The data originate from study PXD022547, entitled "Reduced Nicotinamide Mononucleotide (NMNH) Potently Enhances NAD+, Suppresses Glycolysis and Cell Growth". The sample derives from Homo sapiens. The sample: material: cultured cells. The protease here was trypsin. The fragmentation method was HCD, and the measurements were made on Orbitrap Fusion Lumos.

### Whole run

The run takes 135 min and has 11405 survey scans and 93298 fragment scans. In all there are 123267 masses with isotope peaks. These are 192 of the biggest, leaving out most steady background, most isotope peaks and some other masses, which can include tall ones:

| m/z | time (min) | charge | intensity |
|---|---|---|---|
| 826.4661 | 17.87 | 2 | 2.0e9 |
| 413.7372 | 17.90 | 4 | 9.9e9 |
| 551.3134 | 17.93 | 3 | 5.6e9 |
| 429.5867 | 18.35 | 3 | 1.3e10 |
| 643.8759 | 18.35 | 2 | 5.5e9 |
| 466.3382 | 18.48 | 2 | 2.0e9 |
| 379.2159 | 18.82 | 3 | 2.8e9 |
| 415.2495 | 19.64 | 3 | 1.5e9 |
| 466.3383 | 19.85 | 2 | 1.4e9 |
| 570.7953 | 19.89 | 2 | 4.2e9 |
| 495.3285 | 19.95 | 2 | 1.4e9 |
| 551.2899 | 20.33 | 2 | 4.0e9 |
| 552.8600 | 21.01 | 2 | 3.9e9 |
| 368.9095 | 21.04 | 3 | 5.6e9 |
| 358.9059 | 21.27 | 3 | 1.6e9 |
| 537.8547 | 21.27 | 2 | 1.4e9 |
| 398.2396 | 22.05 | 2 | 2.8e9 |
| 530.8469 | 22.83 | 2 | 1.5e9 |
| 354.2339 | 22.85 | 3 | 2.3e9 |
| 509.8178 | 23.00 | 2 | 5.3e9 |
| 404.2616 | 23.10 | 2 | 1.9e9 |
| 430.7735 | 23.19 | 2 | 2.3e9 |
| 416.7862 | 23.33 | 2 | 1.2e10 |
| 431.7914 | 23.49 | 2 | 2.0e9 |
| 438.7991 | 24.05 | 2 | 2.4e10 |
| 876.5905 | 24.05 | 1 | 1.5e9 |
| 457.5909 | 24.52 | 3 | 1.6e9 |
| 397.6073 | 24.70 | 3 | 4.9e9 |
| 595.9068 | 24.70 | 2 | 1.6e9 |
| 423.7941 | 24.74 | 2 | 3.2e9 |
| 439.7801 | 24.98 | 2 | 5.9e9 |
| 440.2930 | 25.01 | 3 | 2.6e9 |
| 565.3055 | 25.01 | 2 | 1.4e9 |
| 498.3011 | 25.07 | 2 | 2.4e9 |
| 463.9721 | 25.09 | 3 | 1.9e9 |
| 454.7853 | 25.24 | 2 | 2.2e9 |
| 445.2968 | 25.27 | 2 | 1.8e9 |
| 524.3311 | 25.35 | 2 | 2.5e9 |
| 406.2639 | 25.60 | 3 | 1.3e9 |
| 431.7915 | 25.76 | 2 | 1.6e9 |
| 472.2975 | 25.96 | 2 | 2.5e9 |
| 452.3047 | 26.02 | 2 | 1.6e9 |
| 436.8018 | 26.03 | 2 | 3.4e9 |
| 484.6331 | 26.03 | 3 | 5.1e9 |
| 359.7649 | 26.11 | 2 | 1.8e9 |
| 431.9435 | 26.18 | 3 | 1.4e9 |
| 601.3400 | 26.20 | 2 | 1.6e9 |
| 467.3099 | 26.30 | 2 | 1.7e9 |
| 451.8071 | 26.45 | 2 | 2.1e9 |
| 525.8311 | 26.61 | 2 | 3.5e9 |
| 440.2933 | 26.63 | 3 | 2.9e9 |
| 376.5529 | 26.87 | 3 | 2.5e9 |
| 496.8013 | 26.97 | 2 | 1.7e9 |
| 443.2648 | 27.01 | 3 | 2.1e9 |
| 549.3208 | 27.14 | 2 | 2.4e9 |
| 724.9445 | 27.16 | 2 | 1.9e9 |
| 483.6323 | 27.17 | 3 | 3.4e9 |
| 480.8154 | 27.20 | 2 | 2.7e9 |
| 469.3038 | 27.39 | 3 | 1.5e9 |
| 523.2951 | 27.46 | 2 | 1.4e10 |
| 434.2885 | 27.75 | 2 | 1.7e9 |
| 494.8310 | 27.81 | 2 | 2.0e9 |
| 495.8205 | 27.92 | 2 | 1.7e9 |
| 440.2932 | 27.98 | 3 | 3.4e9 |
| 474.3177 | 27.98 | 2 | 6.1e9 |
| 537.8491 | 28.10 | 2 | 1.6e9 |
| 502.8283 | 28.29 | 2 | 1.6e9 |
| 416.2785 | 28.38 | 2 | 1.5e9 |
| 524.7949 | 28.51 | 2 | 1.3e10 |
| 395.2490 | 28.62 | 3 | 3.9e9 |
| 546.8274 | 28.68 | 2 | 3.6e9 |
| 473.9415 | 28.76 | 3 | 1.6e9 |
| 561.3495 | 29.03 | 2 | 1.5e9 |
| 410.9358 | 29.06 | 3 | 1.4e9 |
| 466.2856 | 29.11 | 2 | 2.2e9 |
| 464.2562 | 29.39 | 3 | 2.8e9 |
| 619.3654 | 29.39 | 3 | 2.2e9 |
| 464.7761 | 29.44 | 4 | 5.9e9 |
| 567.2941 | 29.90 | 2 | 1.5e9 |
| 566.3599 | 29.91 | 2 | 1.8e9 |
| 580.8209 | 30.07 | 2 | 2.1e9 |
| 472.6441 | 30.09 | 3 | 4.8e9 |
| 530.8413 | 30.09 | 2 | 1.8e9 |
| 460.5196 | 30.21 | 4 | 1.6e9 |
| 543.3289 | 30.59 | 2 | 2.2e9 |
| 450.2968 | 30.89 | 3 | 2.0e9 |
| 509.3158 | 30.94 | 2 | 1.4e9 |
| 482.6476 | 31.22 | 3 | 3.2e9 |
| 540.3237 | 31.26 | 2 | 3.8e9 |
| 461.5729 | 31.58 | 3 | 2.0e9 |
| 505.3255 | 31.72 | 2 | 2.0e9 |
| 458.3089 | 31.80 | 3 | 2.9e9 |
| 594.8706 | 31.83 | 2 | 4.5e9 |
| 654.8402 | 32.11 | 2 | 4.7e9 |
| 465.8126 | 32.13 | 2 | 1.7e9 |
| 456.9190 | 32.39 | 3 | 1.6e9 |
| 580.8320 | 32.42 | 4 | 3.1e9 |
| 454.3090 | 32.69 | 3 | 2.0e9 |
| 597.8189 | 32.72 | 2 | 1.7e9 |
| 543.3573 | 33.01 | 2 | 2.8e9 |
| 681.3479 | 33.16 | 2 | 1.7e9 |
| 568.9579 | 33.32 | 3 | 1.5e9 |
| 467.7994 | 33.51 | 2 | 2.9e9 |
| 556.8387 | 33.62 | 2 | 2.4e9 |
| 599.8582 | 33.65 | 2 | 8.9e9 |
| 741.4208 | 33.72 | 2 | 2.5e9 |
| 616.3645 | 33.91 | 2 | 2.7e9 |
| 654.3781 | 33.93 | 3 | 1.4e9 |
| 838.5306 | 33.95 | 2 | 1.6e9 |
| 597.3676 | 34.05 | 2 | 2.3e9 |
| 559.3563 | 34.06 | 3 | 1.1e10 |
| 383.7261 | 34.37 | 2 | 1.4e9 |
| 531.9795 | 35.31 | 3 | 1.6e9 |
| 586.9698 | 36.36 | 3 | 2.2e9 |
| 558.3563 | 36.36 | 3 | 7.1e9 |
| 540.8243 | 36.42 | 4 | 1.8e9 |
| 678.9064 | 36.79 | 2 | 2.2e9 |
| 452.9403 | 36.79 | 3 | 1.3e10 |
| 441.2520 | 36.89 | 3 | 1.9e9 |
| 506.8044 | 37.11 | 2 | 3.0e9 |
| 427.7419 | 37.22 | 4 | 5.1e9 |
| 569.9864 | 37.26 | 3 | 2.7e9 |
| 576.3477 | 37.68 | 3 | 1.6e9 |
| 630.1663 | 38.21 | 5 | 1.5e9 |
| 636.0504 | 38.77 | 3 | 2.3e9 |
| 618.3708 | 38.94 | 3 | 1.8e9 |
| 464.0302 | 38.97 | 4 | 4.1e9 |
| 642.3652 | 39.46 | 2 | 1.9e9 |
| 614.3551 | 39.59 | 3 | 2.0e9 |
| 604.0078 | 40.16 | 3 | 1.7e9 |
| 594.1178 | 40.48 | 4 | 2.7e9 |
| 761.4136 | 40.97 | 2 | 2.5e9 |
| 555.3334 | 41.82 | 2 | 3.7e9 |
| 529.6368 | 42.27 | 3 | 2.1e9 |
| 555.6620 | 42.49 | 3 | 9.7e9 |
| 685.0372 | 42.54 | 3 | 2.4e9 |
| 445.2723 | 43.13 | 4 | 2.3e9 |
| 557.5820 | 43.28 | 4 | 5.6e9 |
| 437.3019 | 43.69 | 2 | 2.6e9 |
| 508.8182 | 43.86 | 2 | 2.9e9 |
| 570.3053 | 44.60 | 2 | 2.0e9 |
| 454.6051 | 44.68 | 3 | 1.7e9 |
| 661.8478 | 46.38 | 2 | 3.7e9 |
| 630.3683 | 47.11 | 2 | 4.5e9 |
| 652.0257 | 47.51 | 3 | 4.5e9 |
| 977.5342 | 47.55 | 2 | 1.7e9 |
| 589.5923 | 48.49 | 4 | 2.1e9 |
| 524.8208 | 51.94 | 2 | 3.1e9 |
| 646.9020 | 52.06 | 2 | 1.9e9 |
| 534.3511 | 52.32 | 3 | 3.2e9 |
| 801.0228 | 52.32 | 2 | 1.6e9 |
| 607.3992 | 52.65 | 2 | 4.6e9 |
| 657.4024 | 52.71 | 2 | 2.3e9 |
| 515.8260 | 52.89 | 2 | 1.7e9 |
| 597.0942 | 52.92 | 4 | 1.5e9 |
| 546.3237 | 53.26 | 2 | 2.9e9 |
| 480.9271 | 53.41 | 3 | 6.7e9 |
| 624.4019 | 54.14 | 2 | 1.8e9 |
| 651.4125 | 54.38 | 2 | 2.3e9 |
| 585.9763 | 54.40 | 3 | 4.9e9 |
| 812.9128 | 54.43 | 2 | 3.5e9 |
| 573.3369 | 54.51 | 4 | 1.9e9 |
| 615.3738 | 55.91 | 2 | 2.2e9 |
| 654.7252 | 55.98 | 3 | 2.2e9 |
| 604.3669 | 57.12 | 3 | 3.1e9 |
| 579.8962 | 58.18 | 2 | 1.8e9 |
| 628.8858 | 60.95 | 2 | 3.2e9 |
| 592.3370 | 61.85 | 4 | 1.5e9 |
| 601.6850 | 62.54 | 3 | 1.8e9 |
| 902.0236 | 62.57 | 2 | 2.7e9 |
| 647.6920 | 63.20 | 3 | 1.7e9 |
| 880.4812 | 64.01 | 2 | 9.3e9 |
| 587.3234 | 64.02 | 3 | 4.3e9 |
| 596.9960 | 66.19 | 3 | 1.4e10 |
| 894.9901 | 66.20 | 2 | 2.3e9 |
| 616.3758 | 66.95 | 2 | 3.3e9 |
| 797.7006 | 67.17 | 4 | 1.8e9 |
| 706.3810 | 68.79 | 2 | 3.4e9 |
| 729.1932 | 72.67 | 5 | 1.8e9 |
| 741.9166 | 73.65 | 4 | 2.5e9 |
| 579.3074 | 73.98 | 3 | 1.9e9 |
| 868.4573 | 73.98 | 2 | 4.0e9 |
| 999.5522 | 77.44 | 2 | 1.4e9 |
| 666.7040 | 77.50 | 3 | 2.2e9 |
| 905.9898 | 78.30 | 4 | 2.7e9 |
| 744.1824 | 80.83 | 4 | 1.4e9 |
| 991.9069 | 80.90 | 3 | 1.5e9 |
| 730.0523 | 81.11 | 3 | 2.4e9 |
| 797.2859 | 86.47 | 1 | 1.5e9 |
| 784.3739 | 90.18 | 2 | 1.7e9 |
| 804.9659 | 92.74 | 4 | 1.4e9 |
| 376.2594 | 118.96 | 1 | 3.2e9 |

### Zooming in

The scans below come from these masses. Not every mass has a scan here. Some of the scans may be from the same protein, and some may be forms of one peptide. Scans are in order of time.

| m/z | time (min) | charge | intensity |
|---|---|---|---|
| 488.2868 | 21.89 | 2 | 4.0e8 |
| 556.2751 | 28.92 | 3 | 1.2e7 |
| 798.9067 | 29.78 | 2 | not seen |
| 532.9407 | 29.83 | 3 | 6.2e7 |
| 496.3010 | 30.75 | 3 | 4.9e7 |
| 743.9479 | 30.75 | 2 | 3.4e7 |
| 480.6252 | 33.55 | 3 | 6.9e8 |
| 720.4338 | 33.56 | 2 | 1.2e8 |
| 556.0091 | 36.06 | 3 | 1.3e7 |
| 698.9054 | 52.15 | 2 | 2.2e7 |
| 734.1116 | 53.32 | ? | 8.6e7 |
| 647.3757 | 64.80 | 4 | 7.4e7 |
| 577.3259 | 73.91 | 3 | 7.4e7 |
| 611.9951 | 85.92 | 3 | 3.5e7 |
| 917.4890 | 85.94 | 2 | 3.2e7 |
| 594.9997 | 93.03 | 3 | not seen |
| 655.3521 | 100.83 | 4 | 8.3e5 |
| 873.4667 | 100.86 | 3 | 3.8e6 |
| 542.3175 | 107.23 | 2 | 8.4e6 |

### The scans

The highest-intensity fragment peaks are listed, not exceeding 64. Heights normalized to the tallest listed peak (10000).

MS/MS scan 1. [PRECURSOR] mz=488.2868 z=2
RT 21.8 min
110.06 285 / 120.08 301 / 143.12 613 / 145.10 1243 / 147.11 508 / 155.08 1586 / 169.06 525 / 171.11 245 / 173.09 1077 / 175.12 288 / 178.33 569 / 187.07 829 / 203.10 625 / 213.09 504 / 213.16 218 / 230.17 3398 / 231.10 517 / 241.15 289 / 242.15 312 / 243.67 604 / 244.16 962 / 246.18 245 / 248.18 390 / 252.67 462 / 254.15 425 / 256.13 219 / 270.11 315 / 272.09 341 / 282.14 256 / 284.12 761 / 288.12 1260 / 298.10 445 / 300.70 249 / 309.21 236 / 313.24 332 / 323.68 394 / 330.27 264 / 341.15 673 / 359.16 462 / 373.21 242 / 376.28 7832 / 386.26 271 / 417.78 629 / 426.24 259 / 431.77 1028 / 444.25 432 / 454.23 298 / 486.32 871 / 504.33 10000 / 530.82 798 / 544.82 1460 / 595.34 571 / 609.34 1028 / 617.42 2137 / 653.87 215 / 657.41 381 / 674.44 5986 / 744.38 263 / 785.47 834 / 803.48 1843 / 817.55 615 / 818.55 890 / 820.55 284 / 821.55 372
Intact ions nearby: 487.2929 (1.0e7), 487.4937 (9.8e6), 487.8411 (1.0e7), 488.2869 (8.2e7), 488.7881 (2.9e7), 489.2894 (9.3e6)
Peak annotations: 504.33 [y3]; 376.28 [y1]; 230.17 [whole tag]; 173.09 [a2]; 486.32 [y3-H2O]; 242.15 [AAV internal]; 454.23 [b5-H2O]
Possible peptides:
1. (ac)-SAAVTAGK(tmt): 70%

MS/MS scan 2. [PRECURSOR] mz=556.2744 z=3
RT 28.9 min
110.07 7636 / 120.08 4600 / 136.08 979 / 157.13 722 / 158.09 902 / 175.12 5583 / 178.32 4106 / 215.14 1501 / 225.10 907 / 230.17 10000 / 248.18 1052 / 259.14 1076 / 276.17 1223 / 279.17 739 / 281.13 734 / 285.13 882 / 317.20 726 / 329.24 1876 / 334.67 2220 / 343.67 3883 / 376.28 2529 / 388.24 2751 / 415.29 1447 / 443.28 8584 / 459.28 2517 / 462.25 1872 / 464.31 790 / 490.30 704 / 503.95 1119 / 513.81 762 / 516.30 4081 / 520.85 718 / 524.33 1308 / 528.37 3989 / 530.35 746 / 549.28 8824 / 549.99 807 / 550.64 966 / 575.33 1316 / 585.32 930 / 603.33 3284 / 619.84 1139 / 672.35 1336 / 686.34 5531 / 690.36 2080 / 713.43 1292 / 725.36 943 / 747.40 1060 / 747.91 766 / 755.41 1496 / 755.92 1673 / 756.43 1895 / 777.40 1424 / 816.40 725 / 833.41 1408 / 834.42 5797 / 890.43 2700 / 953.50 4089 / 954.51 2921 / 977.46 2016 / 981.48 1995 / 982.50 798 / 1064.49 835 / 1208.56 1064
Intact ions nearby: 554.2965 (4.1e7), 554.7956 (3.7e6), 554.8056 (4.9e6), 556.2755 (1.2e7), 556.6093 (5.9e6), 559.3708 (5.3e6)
Peak annotations: 230.17 [whole tag]; 549.28 [y4]; 110.07 [immonium H]; 834.42 [b8]; 175.12 [y1]; 686.34 [y5]; 120.08 [immonium F]; 516.30 [b4]; 343.67 [y5++]; 603.33 [b5]; 388.24 [b2]; 890.43 [y7]; 459.28 [b3]; 334.67 [y5-H2O++]; 690.36 [b6]; 977.46 [y8]; 981.48 [b9]; 462.25 [y3]; 777.40 [b7]; 833.41 [y6]; 672.35 [b6-H2O]; 575.33 [a5]; 276.17 [y2]; 259.14 [y2-NH3]; 1208.56 [y11]; 585.32 [b5-H2O]; 225.10 [HS internal]; 158.09 [y1-NH3]; 285.13 [FH internal]; 1064.49 [y9]; 317.20 [b1]; 816.40 [b8-H2O]
Possible peptides:
1. (tmt)-SAAGSSSGFHSWTR: 99%

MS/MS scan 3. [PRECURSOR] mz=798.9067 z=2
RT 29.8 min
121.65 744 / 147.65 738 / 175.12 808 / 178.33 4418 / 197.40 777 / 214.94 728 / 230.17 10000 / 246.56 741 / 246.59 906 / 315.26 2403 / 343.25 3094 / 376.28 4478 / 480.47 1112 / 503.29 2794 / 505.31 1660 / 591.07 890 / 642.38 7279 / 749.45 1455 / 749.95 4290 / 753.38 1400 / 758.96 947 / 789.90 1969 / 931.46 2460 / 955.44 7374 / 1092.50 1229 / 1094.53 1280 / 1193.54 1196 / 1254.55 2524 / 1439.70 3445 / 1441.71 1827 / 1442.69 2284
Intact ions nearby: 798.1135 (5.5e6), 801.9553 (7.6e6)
Peak annotations: 230.17 [whole tag]; 955.44 [b6]; 642.38 [y3]; 376.28 [y1]; 343.25 [b1]; 503.29 [b2]; 1254.55 [y8]; 931.46 [y6]; 315.26 [a1]; 789.90 [parent-H2O++]; 505.31 [y2]; 753.38 [b4]; 1094.53 [y7]; 1092.50 [b7]
Possible peptides:
1. (tmt)-LC(cam)YSSDHEK(tmt): 99%

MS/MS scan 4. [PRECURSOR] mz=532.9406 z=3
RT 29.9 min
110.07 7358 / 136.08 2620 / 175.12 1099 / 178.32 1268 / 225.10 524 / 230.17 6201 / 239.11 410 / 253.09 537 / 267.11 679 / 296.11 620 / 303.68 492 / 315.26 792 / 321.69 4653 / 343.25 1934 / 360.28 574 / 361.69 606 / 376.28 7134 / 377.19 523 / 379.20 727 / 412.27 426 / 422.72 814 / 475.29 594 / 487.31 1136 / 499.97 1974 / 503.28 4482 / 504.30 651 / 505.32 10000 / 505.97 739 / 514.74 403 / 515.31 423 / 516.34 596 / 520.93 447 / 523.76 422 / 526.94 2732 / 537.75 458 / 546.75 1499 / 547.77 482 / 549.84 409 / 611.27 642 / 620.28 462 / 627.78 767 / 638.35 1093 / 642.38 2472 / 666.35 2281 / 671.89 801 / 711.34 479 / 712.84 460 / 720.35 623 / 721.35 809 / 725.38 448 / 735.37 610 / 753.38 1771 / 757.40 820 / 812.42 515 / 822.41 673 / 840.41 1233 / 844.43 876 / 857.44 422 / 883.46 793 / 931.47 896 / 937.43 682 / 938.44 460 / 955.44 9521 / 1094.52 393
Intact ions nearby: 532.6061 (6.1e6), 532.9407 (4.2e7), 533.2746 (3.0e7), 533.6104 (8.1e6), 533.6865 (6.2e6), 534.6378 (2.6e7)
The same neutral mass as scan 3, at another charge and at about the same time. The peaks in common include that scan's b2, b4, b6, y1, y2, y3, y6 and y7.
Peak annotations: 505.32 [y2]; 955.44 [b6]; 110.07 [immonium H]; 376.28 [y1]; 230.17 [whole tag]; 321.69 [y3++]; 503.28 [b2]; 526.94 [parent-H2O+++]; 136.08 [immonium Y]; 642.38 [y3]; 666.35 [b3]; 343.25 [b1]; 753.38 [b4]; 546.75 [b7++]; 840.41 [b5]; 487.31 [y2-H2O]; 638.35 [a3]; 931.47 [y6]; 844.43 [y5]; 757.40 [y4]; 422.72 [y5++]; 315.26 [a1]; 627.78 [y8++]; 379.20 [y4++]; 937.43 [b6-H2O]; 267.11 [HE internal]; 822.41 [b5-H2O]; 611.27 [b8++]; 735.37 [b4-H2O]; 475.29 [a2]; 253.09 [DH internal]; 225.10 [DH-CO internal]; 812.42 [a5]; 547.77 [y7++]; 537.75 [b7-H2O++]; 725.38 [a4]; 239.11 [HE-CO internal]; 1094.52 [y7]
Possible peptides:
1. (tmt)-LC(cam)YSSDHEK(tmt): 99%

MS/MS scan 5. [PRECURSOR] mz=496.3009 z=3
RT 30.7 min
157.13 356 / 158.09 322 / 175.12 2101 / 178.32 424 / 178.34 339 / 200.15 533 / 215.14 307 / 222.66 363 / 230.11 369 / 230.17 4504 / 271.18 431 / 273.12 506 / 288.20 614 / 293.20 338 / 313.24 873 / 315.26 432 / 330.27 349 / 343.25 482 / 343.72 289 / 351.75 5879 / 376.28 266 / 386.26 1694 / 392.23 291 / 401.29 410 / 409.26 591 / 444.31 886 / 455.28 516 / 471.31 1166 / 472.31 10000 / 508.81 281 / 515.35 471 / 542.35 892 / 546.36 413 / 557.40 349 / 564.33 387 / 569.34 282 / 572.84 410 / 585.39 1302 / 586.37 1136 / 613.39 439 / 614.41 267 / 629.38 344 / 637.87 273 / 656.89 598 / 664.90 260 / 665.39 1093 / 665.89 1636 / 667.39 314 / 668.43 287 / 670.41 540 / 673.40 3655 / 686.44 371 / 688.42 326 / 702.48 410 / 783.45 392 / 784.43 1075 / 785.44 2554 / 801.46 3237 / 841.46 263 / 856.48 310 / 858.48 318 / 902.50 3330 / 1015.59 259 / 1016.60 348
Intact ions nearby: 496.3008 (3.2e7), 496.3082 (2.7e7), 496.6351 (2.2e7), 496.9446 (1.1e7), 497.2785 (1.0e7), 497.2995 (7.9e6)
Peak annotations: 472.31 [b2]; 230.17 [whole tag]; 673.40 [y6]; 902.50 [y8]; 801.46 [y7]; 175.12 [y1]; 585.39 [b3]; 586.37 [y5]; 784.43 [y7-NH3]; 444.31 [a2]; 288.20 [y2]; 656.89 [b10++]; 455.28 [b2-NH3]; 273.12 [SNA internal]; 271.18 [y2-NH3]; 401.29 [y3]; 783.45 [y7-H2O]; 686.44 [b4]; 230.11 [TQ internal]; 557.40 [a3]; 293.20 [b3++]; 158.09 [y1-NH3]; 215.14 [IT internal]; 392.23 [y7-H2O++]; 343.72 [b4++]; 668.43 [b4-H2O]; 569.34 [y5-NH3]; 1015.59 [b7]
Possible peptides:
1. NK(tmt)ITQSNAILR: 99%

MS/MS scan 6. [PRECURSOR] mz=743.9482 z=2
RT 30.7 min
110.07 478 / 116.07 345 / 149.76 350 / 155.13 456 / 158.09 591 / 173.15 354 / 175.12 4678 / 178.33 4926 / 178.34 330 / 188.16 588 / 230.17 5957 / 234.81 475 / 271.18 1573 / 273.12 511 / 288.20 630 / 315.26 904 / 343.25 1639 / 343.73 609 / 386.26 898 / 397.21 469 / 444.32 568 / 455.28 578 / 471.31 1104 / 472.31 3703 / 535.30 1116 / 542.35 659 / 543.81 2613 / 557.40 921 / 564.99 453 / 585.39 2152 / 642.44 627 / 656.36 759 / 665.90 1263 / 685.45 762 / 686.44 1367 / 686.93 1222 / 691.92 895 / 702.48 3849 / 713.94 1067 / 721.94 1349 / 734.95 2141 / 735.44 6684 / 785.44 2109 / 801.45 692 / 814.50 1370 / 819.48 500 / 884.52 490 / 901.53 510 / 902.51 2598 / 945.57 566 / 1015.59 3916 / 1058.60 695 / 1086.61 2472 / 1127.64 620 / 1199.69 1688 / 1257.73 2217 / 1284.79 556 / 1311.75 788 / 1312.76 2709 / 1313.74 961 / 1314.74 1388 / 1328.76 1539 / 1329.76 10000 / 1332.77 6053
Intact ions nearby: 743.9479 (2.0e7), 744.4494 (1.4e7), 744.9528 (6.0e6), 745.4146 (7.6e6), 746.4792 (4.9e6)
Same neutral mass as scan 5, at another charge and at about the same time. Recurring here: that scan's b2, b3, b4, b7, y1, y2, y7 and y8.
Peak annotations: 735.44 [parent-NH3++]; 230.17 [whole tag]; 175.12 [y1]; 1015.59 [b7]; 472.31 [b2]; 1312.76 [b10]; 543.81 [b8++]; 902.51 [y8]; 1086.61 [b8]; 585.39 [b3]; 734.95 [parent-H2O++]; 1199.69 [b9]; 271.18 [y2-NH3]; 814.50 [b5]; 686.44 [b4]; 686.93 [y10++]; 535.30 [b8-NH3++]; 557.40 [a3]; 801.45 [y7]; 288.20 [y2]; 158.09 [y1-NH3]; 455.28 [b2-NH3]; 444.32 [a2]; 1284.79 [a10]; 273.12 [SNA internal]; 901.53 [b6]; 884.52 [b6-NH3]
Possible peptides:
1. NK(tmt)ITQSNAILR: 99%

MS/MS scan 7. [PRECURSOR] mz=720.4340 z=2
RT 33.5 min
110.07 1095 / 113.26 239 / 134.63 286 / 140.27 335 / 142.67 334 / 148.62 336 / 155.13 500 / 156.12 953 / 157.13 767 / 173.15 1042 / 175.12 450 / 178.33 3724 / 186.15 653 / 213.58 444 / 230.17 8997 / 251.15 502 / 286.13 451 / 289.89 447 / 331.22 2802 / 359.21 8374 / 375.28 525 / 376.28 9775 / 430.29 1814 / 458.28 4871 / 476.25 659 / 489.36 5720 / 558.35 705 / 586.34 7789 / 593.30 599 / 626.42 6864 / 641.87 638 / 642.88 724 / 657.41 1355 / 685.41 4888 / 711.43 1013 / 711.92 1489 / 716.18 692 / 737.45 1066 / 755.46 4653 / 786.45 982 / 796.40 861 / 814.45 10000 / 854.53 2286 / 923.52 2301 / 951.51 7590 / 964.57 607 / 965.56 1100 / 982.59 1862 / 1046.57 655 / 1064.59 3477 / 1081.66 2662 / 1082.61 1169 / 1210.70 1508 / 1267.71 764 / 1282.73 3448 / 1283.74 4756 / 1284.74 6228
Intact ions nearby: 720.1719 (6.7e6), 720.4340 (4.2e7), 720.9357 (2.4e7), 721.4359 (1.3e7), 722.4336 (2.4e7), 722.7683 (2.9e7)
Peak annotations: 814.45 [b5]; 376.28 [y1]; 230.17 [whole tag]; 359.21 [b1]; 586.34 [b3]; 951.51 [b6]; 626.42 [y3]; 489.36 [y2]; 685.41 [b4]; 458.28 [b2]; 755.46 [y4]; 1064.59 [b7]; 331.22 [a1]; 1081.66 [y7]; 923.52 [a6]; 854.53 [y5]; 982.59 [y6]; 430.29 [a2]; 711.92 [parent-NH3++]; 657.41 [a4]; 965.56 [y6-NH3]; 110.07 [immonium H]; 737.45 [y4-H2O]; 711.43 [parent-H2O++]; 786.45 [a5]; 558.35 [a3]; 476.25 [b6++]; 964.57 [y6-H2O]; 251.15 [HI internal]
Possible peptides:
1. (tmt)-EVQVEHIK(tmt): 99%

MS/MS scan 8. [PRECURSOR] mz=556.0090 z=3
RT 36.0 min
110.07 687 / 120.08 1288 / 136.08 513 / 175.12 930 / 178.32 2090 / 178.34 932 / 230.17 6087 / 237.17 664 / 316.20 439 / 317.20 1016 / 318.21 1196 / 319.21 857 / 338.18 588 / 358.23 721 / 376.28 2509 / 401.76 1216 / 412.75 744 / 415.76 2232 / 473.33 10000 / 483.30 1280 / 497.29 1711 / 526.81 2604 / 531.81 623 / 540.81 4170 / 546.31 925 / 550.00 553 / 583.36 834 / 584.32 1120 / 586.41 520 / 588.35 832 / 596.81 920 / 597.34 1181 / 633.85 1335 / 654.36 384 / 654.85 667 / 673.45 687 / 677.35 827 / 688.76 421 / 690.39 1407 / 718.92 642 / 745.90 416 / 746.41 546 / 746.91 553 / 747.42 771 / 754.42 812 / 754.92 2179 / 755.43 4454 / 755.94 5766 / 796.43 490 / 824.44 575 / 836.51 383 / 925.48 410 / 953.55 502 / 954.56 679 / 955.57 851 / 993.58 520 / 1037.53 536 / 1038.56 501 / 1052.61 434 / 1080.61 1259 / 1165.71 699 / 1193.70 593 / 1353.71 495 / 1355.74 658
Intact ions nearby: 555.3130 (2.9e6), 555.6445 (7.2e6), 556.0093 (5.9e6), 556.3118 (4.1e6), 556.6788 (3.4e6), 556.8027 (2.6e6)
Peak annotations: 473.33 [y2]; 230.17 [whole tag]; 540.81 [b5++]; 376.28 [y1]; 415.76 [b3++]; 497.29 [b4++]; 1080.61 [b5]; 588.35 [b6-H2O++]; 1165.71 [a6]; 673.45 [y4]; 237.17 [y2++]; 531.81 [b5-H2O++]; 1193.70 [b6]; 586.41 [y3]; 993.58 [b4]; 136.08 [immonium Y]; 1052.61 [a5]; 836.51 [y5]
Possible peptides:
1. (tmt)-K(tmt)NEYSIPK(tmt): 99%

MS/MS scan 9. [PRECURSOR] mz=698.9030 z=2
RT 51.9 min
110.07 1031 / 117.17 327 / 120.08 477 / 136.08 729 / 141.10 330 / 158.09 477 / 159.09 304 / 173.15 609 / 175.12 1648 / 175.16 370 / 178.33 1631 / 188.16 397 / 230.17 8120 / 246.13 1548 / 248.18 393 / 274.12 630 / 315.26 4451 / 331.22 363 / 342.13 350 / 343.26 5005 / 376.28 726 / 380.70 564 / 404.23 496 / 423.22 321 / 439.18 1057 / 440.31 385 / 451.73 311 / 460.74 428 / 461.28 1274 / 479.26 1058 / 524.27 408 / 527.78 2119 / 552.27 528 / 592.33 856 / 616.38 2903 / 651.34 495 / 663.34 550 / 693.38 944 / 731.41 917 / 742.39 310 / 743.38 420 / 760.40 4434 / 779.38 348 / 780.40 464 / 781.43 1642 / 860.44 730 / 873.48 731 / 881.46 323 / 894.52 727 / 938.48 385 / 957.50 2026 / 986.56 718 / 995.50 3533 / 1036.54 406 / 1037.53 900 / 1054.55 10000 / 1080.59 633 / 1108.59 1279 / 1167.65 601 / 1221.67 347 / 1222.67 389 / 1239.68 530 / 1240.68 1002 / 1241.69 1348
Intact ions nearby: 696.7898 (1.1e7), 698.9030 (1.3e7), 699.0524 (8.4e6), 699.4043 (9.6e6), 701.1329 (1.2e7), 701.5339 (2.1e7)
Peak annotations: 1054.55 [y9]; 230.17 [whole tag]; 343.26 [b1]; 315.26 [a1]; 616.38 [y5]; 527.78 [y9++]; 957.50 [y8]; 175.12 [y1]; 781.43 [b5]; 479.26 [y8++]; 439.18 [PPED internal]; 731.41 [y6]; 1037.53 [y9-NH3]; 860.44 [y7]; 894.52 [b6]; 552.27 [PPEDL internal]; 404.23 [y3]; 651.34 [PPEDLV internal]; 158.09 [y1-NH3]; 1036.54 [y9-H2O]; 1222.67 [b9]; 440.31 [b2]; 342.13 [PED internal]
Possible peptides:
1. (tmt)-LPPEDLVQTR: 99%

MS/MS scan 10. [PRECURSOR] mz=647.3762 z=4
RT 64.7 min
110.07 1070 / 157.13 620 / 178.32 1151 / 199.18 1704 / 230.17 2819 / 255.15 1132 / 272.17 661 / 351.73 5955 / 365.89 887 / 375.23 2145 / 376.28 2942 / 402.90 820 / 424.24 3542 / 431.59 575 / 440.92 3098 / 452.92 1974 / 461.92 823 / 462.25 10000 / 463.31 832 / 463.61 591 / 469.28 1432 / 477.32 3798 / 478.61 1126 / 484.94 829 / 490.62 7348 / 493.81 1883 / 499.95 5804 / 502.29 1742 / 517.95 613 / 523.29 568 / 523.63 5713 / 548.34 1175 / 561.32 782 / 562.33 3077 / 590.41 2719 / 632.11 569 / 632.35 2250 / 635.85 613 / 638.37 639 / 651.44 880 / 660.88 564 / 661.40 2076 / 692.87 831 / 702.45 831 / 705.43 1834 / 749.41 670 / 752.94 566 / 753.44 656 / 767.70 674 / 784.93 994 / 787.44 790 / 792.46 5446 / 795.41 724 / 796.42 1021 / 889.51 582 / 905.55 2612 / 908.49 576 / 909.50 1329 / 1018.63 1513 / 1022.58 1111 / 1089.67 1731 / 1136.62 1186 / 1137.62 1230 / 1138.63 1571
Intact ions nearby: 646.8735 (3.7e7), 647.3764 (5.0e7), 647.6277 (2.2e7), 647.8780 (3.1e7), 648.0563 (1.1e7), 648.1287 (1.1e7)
Peak annotations: 462.25 [b9+++]; 351.73 [b2++]; 499.95 [b10+++]; 523.63 [b11+++]; 792.46 [y5]; 477.32 [y2]; 424.24 [b8+++]; 562.33 [b7++]; 376.28 [y1]; 230.17 [whole tag]; 590.41 [y3]; 905.55 [y6]; 375.23 [b7+++]; 493.81 [b6++]; 705.43 [y4]; 1089.67 [y8]; 1018.63 [y7]; 110.07 [immonium H]; 784.93 [b11++]; 692.87 [b9++]; 702.45 [b2]; 561.32 [b12+++]; 749.41 [b10++]; 635.85 [b8++]; 889.51 [b13-NH3++]
Possible peptides:
1. (tmt)-K(tmt)N(deam)GGLGHM(ox)NIALLSDLTK(tmt): 99%

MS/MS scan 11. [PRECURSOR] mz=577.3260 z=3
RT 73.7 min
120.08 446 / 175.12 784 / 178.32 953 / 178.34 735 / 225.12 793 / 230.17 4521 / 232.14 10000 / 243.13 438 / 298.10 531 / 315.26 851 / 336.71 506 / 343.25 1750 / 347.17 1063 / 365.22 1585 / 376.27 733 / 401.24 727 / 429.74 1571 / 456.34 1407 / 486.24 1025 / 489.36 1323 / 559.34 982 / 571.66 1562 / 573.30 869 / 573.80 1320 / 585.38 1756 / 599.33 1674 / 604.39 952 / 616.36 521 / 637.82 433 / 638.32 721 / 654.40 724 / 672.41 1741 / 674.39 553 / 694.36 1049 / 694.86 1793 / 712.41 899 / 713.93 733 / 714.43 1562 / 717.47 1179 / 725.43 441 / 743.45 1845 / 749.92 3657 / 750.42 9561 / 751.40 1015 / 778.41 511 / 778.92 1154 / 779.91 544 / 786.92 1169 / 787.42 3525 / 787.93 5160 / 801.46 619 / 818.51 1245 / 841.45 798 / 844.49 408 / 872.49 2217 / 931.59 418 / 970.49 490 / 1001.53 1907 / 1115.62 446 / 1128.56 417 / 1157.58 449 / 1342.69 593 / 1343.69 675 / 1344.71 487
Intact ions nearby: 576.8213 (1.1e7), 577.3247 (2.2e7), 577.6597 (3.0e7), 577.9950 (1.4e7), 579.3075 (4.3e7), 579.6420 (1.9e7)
Peak annotations: 232.14 [y2]; 230.17 [whole tag]; 749.92 [b11++]; 872.49 [b6]; 1001.53 [b7]; 743.45 [b5]; 585.38 [b3]; 343.25 [b1]; 672.41 [b4]; 599.33 [y5-NH3]; 365.22 [y6++]; 429.74 [y7++]; 571.66 [parent-NH3+++]; 456.34 [b2]; 347.17 [y3]; 694.36 [y12++]; 486.24 [y4-NH3]; 712.41 [y6-NH3]; 573.30 [y10++]; 315.26 [a1]; 841.45 [y7-NH3]; 175.12 [y1]; 654.40 [b4-H2O]; 970.49 [y8-NH3]; 243.13 [y4-H2O++]; 637.82 [y11++]; 1128.56 [y10-NH3]
Possible peptides:
1. (tmt)-LIESAEELIRDGR: 99%

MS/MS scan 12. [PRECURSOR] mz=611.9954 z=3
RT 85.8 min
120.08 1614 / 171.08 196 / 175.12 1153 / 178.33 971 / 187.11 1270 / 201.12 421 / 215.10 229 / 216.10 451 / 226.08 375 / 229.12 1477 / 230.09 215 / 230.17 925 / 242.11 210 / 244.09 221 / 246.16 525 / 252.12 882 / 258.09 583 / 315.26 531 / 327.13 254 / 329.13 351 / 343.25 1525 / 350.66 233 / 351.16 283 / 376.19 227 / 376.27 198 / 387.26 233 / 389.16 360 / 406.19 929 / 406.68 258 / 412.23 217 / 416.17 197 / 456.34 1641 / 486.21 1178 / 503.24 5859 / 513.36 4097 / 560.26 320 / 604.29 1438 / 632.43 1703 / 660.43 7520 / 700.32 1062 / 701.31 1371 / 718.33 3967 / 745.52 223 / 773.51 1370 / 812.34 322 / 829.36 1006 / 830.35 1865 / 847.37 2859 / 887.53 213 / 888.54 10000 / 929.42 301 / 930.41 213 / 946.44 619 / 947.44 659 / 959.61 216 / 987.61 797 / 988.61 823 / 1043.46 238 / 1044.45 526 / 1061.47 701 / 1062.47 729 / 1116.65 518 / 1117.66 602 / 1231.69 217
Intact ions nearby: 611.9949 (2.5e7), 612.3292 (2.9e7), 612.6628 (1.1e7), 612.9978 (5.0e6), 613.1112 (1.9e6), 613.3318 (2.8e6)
Peak annotations: 888.54 [b6]; 660.43 [b4]; 503.24 [y4]; 513.36 [b3]; 718.33 [y6]; 847.37 [y7]; 632.43 [a4]; 456.34 [b2]; 120.08 [immonium F]; 343.25 [b1]; 229.12 [LD internal]; 604.29 [y5]; 701.31 [y6-NH3]; 773.51 [b5]; 187.11 [DV-CO internal]; 486.21 [y4-NH3]; 175.12 [y1]; 700.32 [y6-H2O]; 829.36 [y7-H2O]; 406.19 [y3]; 230.17 [whole tag]; 252.12 [y4++]; 988.61 [b7 13C]; 987.61 [b7]; 1062.47 [y9 13C]; 1061.47 [y9]; 947.44 [y8 13C]; 946.44 [y8]; 1117.66 [b8 13C]; 258.09 [PC(cam) internal]; 315.26 [a1]; 1044.45 [y9-NH3]; 246.16 [y2]; 1116.65 [b8]; 216.10 [NT internal]; 201.12 [LD-CO internal]; 226.08 [EN-H2O internal]; 389.16 [y3-NH3]; 329.13 [PC(cam)A internal]; 1043.46 [y9-H2O]; 350.66 [y6-H2O++]; 215.10 [DV internal]; 376.19 [FLD internal]; 745.52 [a5]; 244.09 [EN internal]; 959.61 [a7]; 230.09 [PC(cam)-CO internal]
Possible peptides:
1. (tmt)-LLGFLDVENTPC(cam)AR: 99%

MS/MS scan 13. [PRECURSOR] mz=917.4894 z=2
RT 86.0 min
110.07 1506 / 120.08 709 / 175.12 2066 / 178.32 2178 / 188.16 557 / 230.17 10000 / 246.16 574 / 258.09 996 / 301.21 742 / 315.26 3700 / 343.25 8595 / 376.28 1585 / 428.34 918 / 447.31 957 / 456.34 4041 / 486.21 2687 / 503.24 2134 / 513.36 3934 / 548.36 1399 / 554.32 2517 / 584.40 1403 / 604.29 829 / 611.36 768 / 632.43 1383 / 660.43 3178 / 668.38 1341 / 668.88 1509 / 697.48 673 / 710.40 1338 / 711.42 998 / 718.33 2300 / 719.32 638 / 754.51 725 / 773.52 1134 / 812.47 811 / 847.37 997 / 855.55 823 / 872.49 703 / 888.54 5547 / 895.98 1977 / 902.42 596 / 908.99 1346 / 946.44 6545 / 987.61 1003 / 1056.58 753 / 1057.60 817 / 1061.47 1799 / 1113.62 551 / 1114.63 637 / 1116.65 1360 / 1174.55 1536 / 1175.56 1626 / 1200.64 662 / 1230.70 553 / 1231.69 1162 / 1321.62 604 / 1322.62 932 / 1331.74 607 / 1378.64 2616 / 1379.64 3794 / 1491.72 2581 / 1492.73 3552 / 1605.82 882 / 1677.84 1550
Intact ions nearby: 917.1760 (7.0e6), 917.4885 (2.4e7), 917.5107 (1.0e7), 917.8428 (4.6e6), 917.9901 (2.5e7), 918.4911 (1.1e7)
The same neutral mass as scan 12, in a different charge state and at about the same time. Shared peaks include that scan's y1, y2, y4, y5, y6, y7, y8 and y9.
Peak annotations: 230.17 [whole tag]; 343.25 [b1]; 946.44 [y8]; 888.54 [b6]; 456.34 [b2]; 513.36 [b3]; 1379.64 [y12 13C]; 315.26 [a1]; 1492.73 [y13 13C]; 660.43 [b4]; 486.21 [y4-NH3]; 1378.64 [y12]; 1491.72 [y13]; 718.33 [y6]; 503.24 [y4]; 175.12 [y1]; 1061.47 [y9]; 1175.56 [y10 13C]; 1174.55 [y10]; 632.43 [a4]; 1116.65 [b8]; 773.52 [b5]; 987.61 [b7]; 847.37 [y7]; 258.09 [PC(cam) internal]; 1322.62 [y11 13C]; 428.34 [a2]; 604.29 [y5]; 120.08 [immonium F]; 1331.74 [b10]; 1321.62 [y11]; 246.16 [y2]; 1230.70 [b9]
Possible peptides:
1. (tmt)-LLGFLDVENTPC(cam)AR: 99%

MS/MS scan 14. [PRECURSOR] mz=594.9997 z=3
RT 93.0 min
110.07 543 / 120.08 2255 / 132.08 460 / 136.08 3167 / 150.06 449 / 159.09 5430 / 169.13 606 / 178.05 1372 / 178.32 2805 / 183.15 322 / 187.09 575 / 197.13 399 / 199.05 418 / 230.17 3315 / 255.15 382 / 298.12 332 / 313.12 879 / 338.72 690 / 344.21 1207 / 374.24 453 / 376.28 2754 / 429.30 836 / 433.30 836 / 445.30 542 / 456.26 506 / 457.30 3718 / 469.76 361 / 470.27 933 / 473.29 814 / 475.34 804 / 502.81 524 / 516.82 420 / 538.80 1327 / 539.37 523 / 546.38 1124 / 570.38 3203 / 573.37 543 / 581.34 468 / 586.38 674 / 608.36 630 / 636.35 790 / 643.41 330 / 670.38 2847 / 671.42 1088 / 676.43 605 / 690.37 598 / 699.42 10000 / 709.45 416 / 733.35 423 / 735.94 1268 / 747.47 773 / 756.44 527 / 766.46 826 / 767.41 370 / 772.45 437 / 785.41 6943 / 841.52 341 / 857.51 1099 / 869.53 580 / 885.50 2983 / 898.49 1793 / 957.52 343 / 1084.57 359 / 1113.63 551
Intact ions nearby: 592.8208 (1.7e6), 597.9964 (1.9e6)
Peak annotations: 699.42 [b4]; 785.41 [y4]; 159.09 [immonium W]; 457.30 [b2]; 230.17 [whole tag]; 570.38 [b3]; 136.08 [immonium Y]; 885.50 [b5]; 670.38 [y3]; 898.49 [y5]; 735.94 [b8++]; 344.21 [b1]; 857.51 [a5]; 313.12 [y2]; 429.30 [a2]; 473.29 [N(deam)K(tmt) internal]; 586.38 [LN(deam)K(tmt) internal]; 445.30 [N(deam)K(tmt)-CO internal]; 150.06 [y1]; 1084.57 [y6]
Possible peptides:
1. (tmt)-NLIEWLN(deam)K(tmt)YM: 99%

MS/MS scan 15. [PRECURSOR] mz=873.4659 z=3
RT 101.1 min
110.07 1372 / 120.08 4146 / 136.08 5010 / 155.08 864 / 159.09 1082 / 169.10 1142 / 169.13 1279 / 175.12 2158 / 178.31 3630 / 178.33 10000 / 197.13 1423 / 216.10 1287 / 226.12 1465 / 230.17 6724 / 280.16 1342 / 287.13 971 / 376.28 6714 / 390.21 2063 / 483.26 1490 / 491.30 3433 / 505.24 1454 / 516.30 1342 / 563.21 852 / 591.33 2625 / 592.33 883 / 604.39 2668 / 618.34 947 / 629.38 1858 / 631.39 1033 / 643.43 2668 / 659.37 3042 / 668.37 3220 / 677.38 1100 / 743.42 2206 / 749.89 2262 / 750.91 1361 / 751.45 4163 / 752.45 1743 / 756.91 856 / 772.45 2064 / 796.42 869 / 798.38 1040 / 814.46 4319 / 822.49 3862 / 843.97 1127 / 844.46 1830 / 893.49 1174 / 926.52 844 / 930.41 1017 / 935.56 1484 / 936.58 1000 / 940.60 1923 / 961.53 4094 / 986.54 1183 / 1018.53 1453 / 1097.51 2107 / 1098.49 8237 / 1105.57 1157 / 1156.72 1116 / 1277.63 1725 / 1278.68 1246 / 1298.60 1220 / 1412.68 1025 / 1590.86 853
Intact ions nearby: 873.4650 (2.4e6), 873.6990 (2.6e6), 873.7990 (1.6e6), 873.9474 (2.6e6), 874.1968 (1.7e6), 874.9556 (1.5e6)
Peak annotations: 230.17 [whole tag]; 376.28 [y1]; 136.08 [immonium Y]; 814.46 [b6]; 751.45 [y4]; 120.08 [immonium F]; 961.53 [b7]; 822.49 [y5]; 491.30 [y2]; 604.39 [y3]; 743.42 [b5]; 629.38 [b4]; 1277.63 [b11]; 935.56 [y6]; 1018.53 [b8]; 516.30 [b3]; 1105.57 [b9]
Possible peptides:
1. (tmt)-SQALNAFGSGDYTAAIAFLDK(tmt): 99%

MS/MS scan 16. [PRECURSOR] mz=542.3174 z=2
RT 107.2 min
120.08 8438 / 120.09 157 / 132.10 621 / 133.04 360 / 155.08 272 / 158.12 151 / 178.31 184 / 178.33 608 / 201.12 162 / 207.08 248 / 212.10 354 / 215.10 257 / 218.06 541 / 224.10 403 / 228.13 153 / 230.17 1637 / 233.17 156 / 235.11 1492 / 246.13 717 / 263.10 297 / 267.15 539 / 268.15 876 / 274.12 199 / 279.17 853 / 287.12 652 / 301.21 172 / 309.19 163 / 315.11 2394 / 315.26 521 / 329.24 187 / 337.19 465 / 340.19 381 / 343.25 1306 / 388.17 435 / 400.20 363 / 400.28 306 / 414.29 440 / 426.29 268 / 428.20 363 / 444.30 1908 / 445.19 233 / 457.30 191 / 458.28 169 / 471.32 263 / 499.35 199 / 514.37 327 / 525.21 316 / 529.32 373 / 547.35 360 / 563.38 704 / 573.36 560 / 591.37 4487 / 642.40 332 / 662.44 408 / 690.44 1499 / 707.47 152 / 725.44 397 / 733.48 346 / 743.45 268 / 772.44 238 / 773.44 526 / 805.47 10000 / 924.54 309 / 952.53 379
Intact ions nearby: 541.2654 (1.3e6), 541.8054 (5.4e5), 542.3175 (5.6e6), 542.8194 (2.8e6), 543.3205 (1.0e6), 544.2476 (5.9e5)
Peak annotations: 805.47 [b5]; 120.08 [immonium F]; 591.37 [b3]; 444.30 [b2]; 230.17 [whole tag]; 690.44 [b4]; 235.11 [DF-CO internal]; 343.25 [b1]; 279.17 [y2]; 563.38 [a3]; 132.10 [y1]; 573.36 [b3-H2O]; 315.26 [a1]; 662.44 [a4]; 952.53 [b6]; 924.54 [a6]; 263.10 [DF internal]; 426.29 [b2-H2O]; 215.10 [VD internal]
Possible peptides:
1. (tmt)-LTFVDFL: 90%

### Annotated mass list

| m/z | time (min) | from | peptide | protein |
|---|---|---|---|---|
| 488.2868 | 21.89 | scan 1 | (ac)-SAAVTAGK(tmt) (uncertain) | PLK1, if the peptide is right |
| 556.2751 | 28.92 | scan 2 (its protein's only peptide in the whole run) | (tmt)-SAAGSSSGFHSWTR | NEFH (rests on one peptide) |
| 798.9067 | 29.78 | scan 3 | (tmt)-LC(cam)YSSDHEK(tmt) | GSTM3 |
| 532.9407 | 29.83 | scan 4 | (tmt)-LC(cam)YSSDHEK(tmt) | GSTM3 |
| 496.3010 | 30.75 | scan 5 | NK(tmt)ITQSNAILR | GSTM3 |
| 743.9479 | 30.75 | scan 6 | NK(tmt)ITQSNAILR | GSTM3 |
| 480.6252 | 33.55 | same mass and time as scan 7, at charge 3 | (tmt)-EVQVEHIK(tmt) | CMBL |
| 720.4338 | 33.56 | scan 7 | (tmt)-EVQVEHIK(tmt) | CMBL |
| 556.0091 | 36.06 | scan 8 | (tmt)-K(tmt)NEYSIPK(tmt) | PLK1 |
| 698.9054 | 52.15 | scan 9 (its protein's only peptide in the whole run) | (tmt)-LPPEDLVQTR | KLF5 (rests on one peptide) |
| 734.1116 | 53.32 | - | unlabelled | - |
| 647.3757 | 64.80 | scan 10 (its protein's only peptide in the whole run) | (tmt)-K(tmt)N(deam)GGLGHM(ox)NIALLSDLTK(tmt) | PRDX3 (rests on one peptide) |
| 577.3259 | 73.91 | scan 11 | (tmt)-LIESAEELIRDGR | DNAJC3 |
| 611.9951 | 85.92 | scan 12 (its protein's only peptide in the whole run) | (tmt)-LLGFLDVENTPC(cam)AR | COX20 (rests on one peptide) |
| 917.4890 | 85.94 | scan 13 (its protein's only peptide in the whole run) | (tmt)-LLGFLDVENTPC(cam)AR | COX20 (rests on one peptide) |
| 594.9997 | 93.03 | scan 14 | (tmt)-NLIEWLN(deam)K(tmt)YM | CMBL |
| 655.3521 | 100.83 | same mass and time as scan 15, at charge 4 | (tmt)-SQALNAFGSGDYTAAIAFLDK(tmt) | DNAJC3 |
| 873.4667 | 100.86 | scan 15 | (tmt)-SQALNAFGSGDYTAAIAFLDK(tmt) | DNAJC3 |
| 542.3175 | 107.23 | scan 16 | (tmt)-LTFVDFL | GSTM3 (or a close relative) |

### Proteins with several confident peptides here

- Scans 3, 4, 5, 6 and 16: 3 peptides of Glutathione S-transferase Mu 3 (GSTM3, P21266). These scans cover residues 72-82, 118-126 and 157-163 of its 225 residues. 1 of the peptides could also come from a close relative.
- Scans 7 and 14: 2 peptides of Carboxymethylenebutenolidase homolog (CMBL, Q96DG6). These scans cover residues 24-31 and 236-245 of its 245 residues.
- Scans 11 and 15: 2 peptides of DnaJ homolog subfamily C member 3 (DNAJC3, Q13217). These scans cover residues 159-179 and 271-283 of its 504 residues.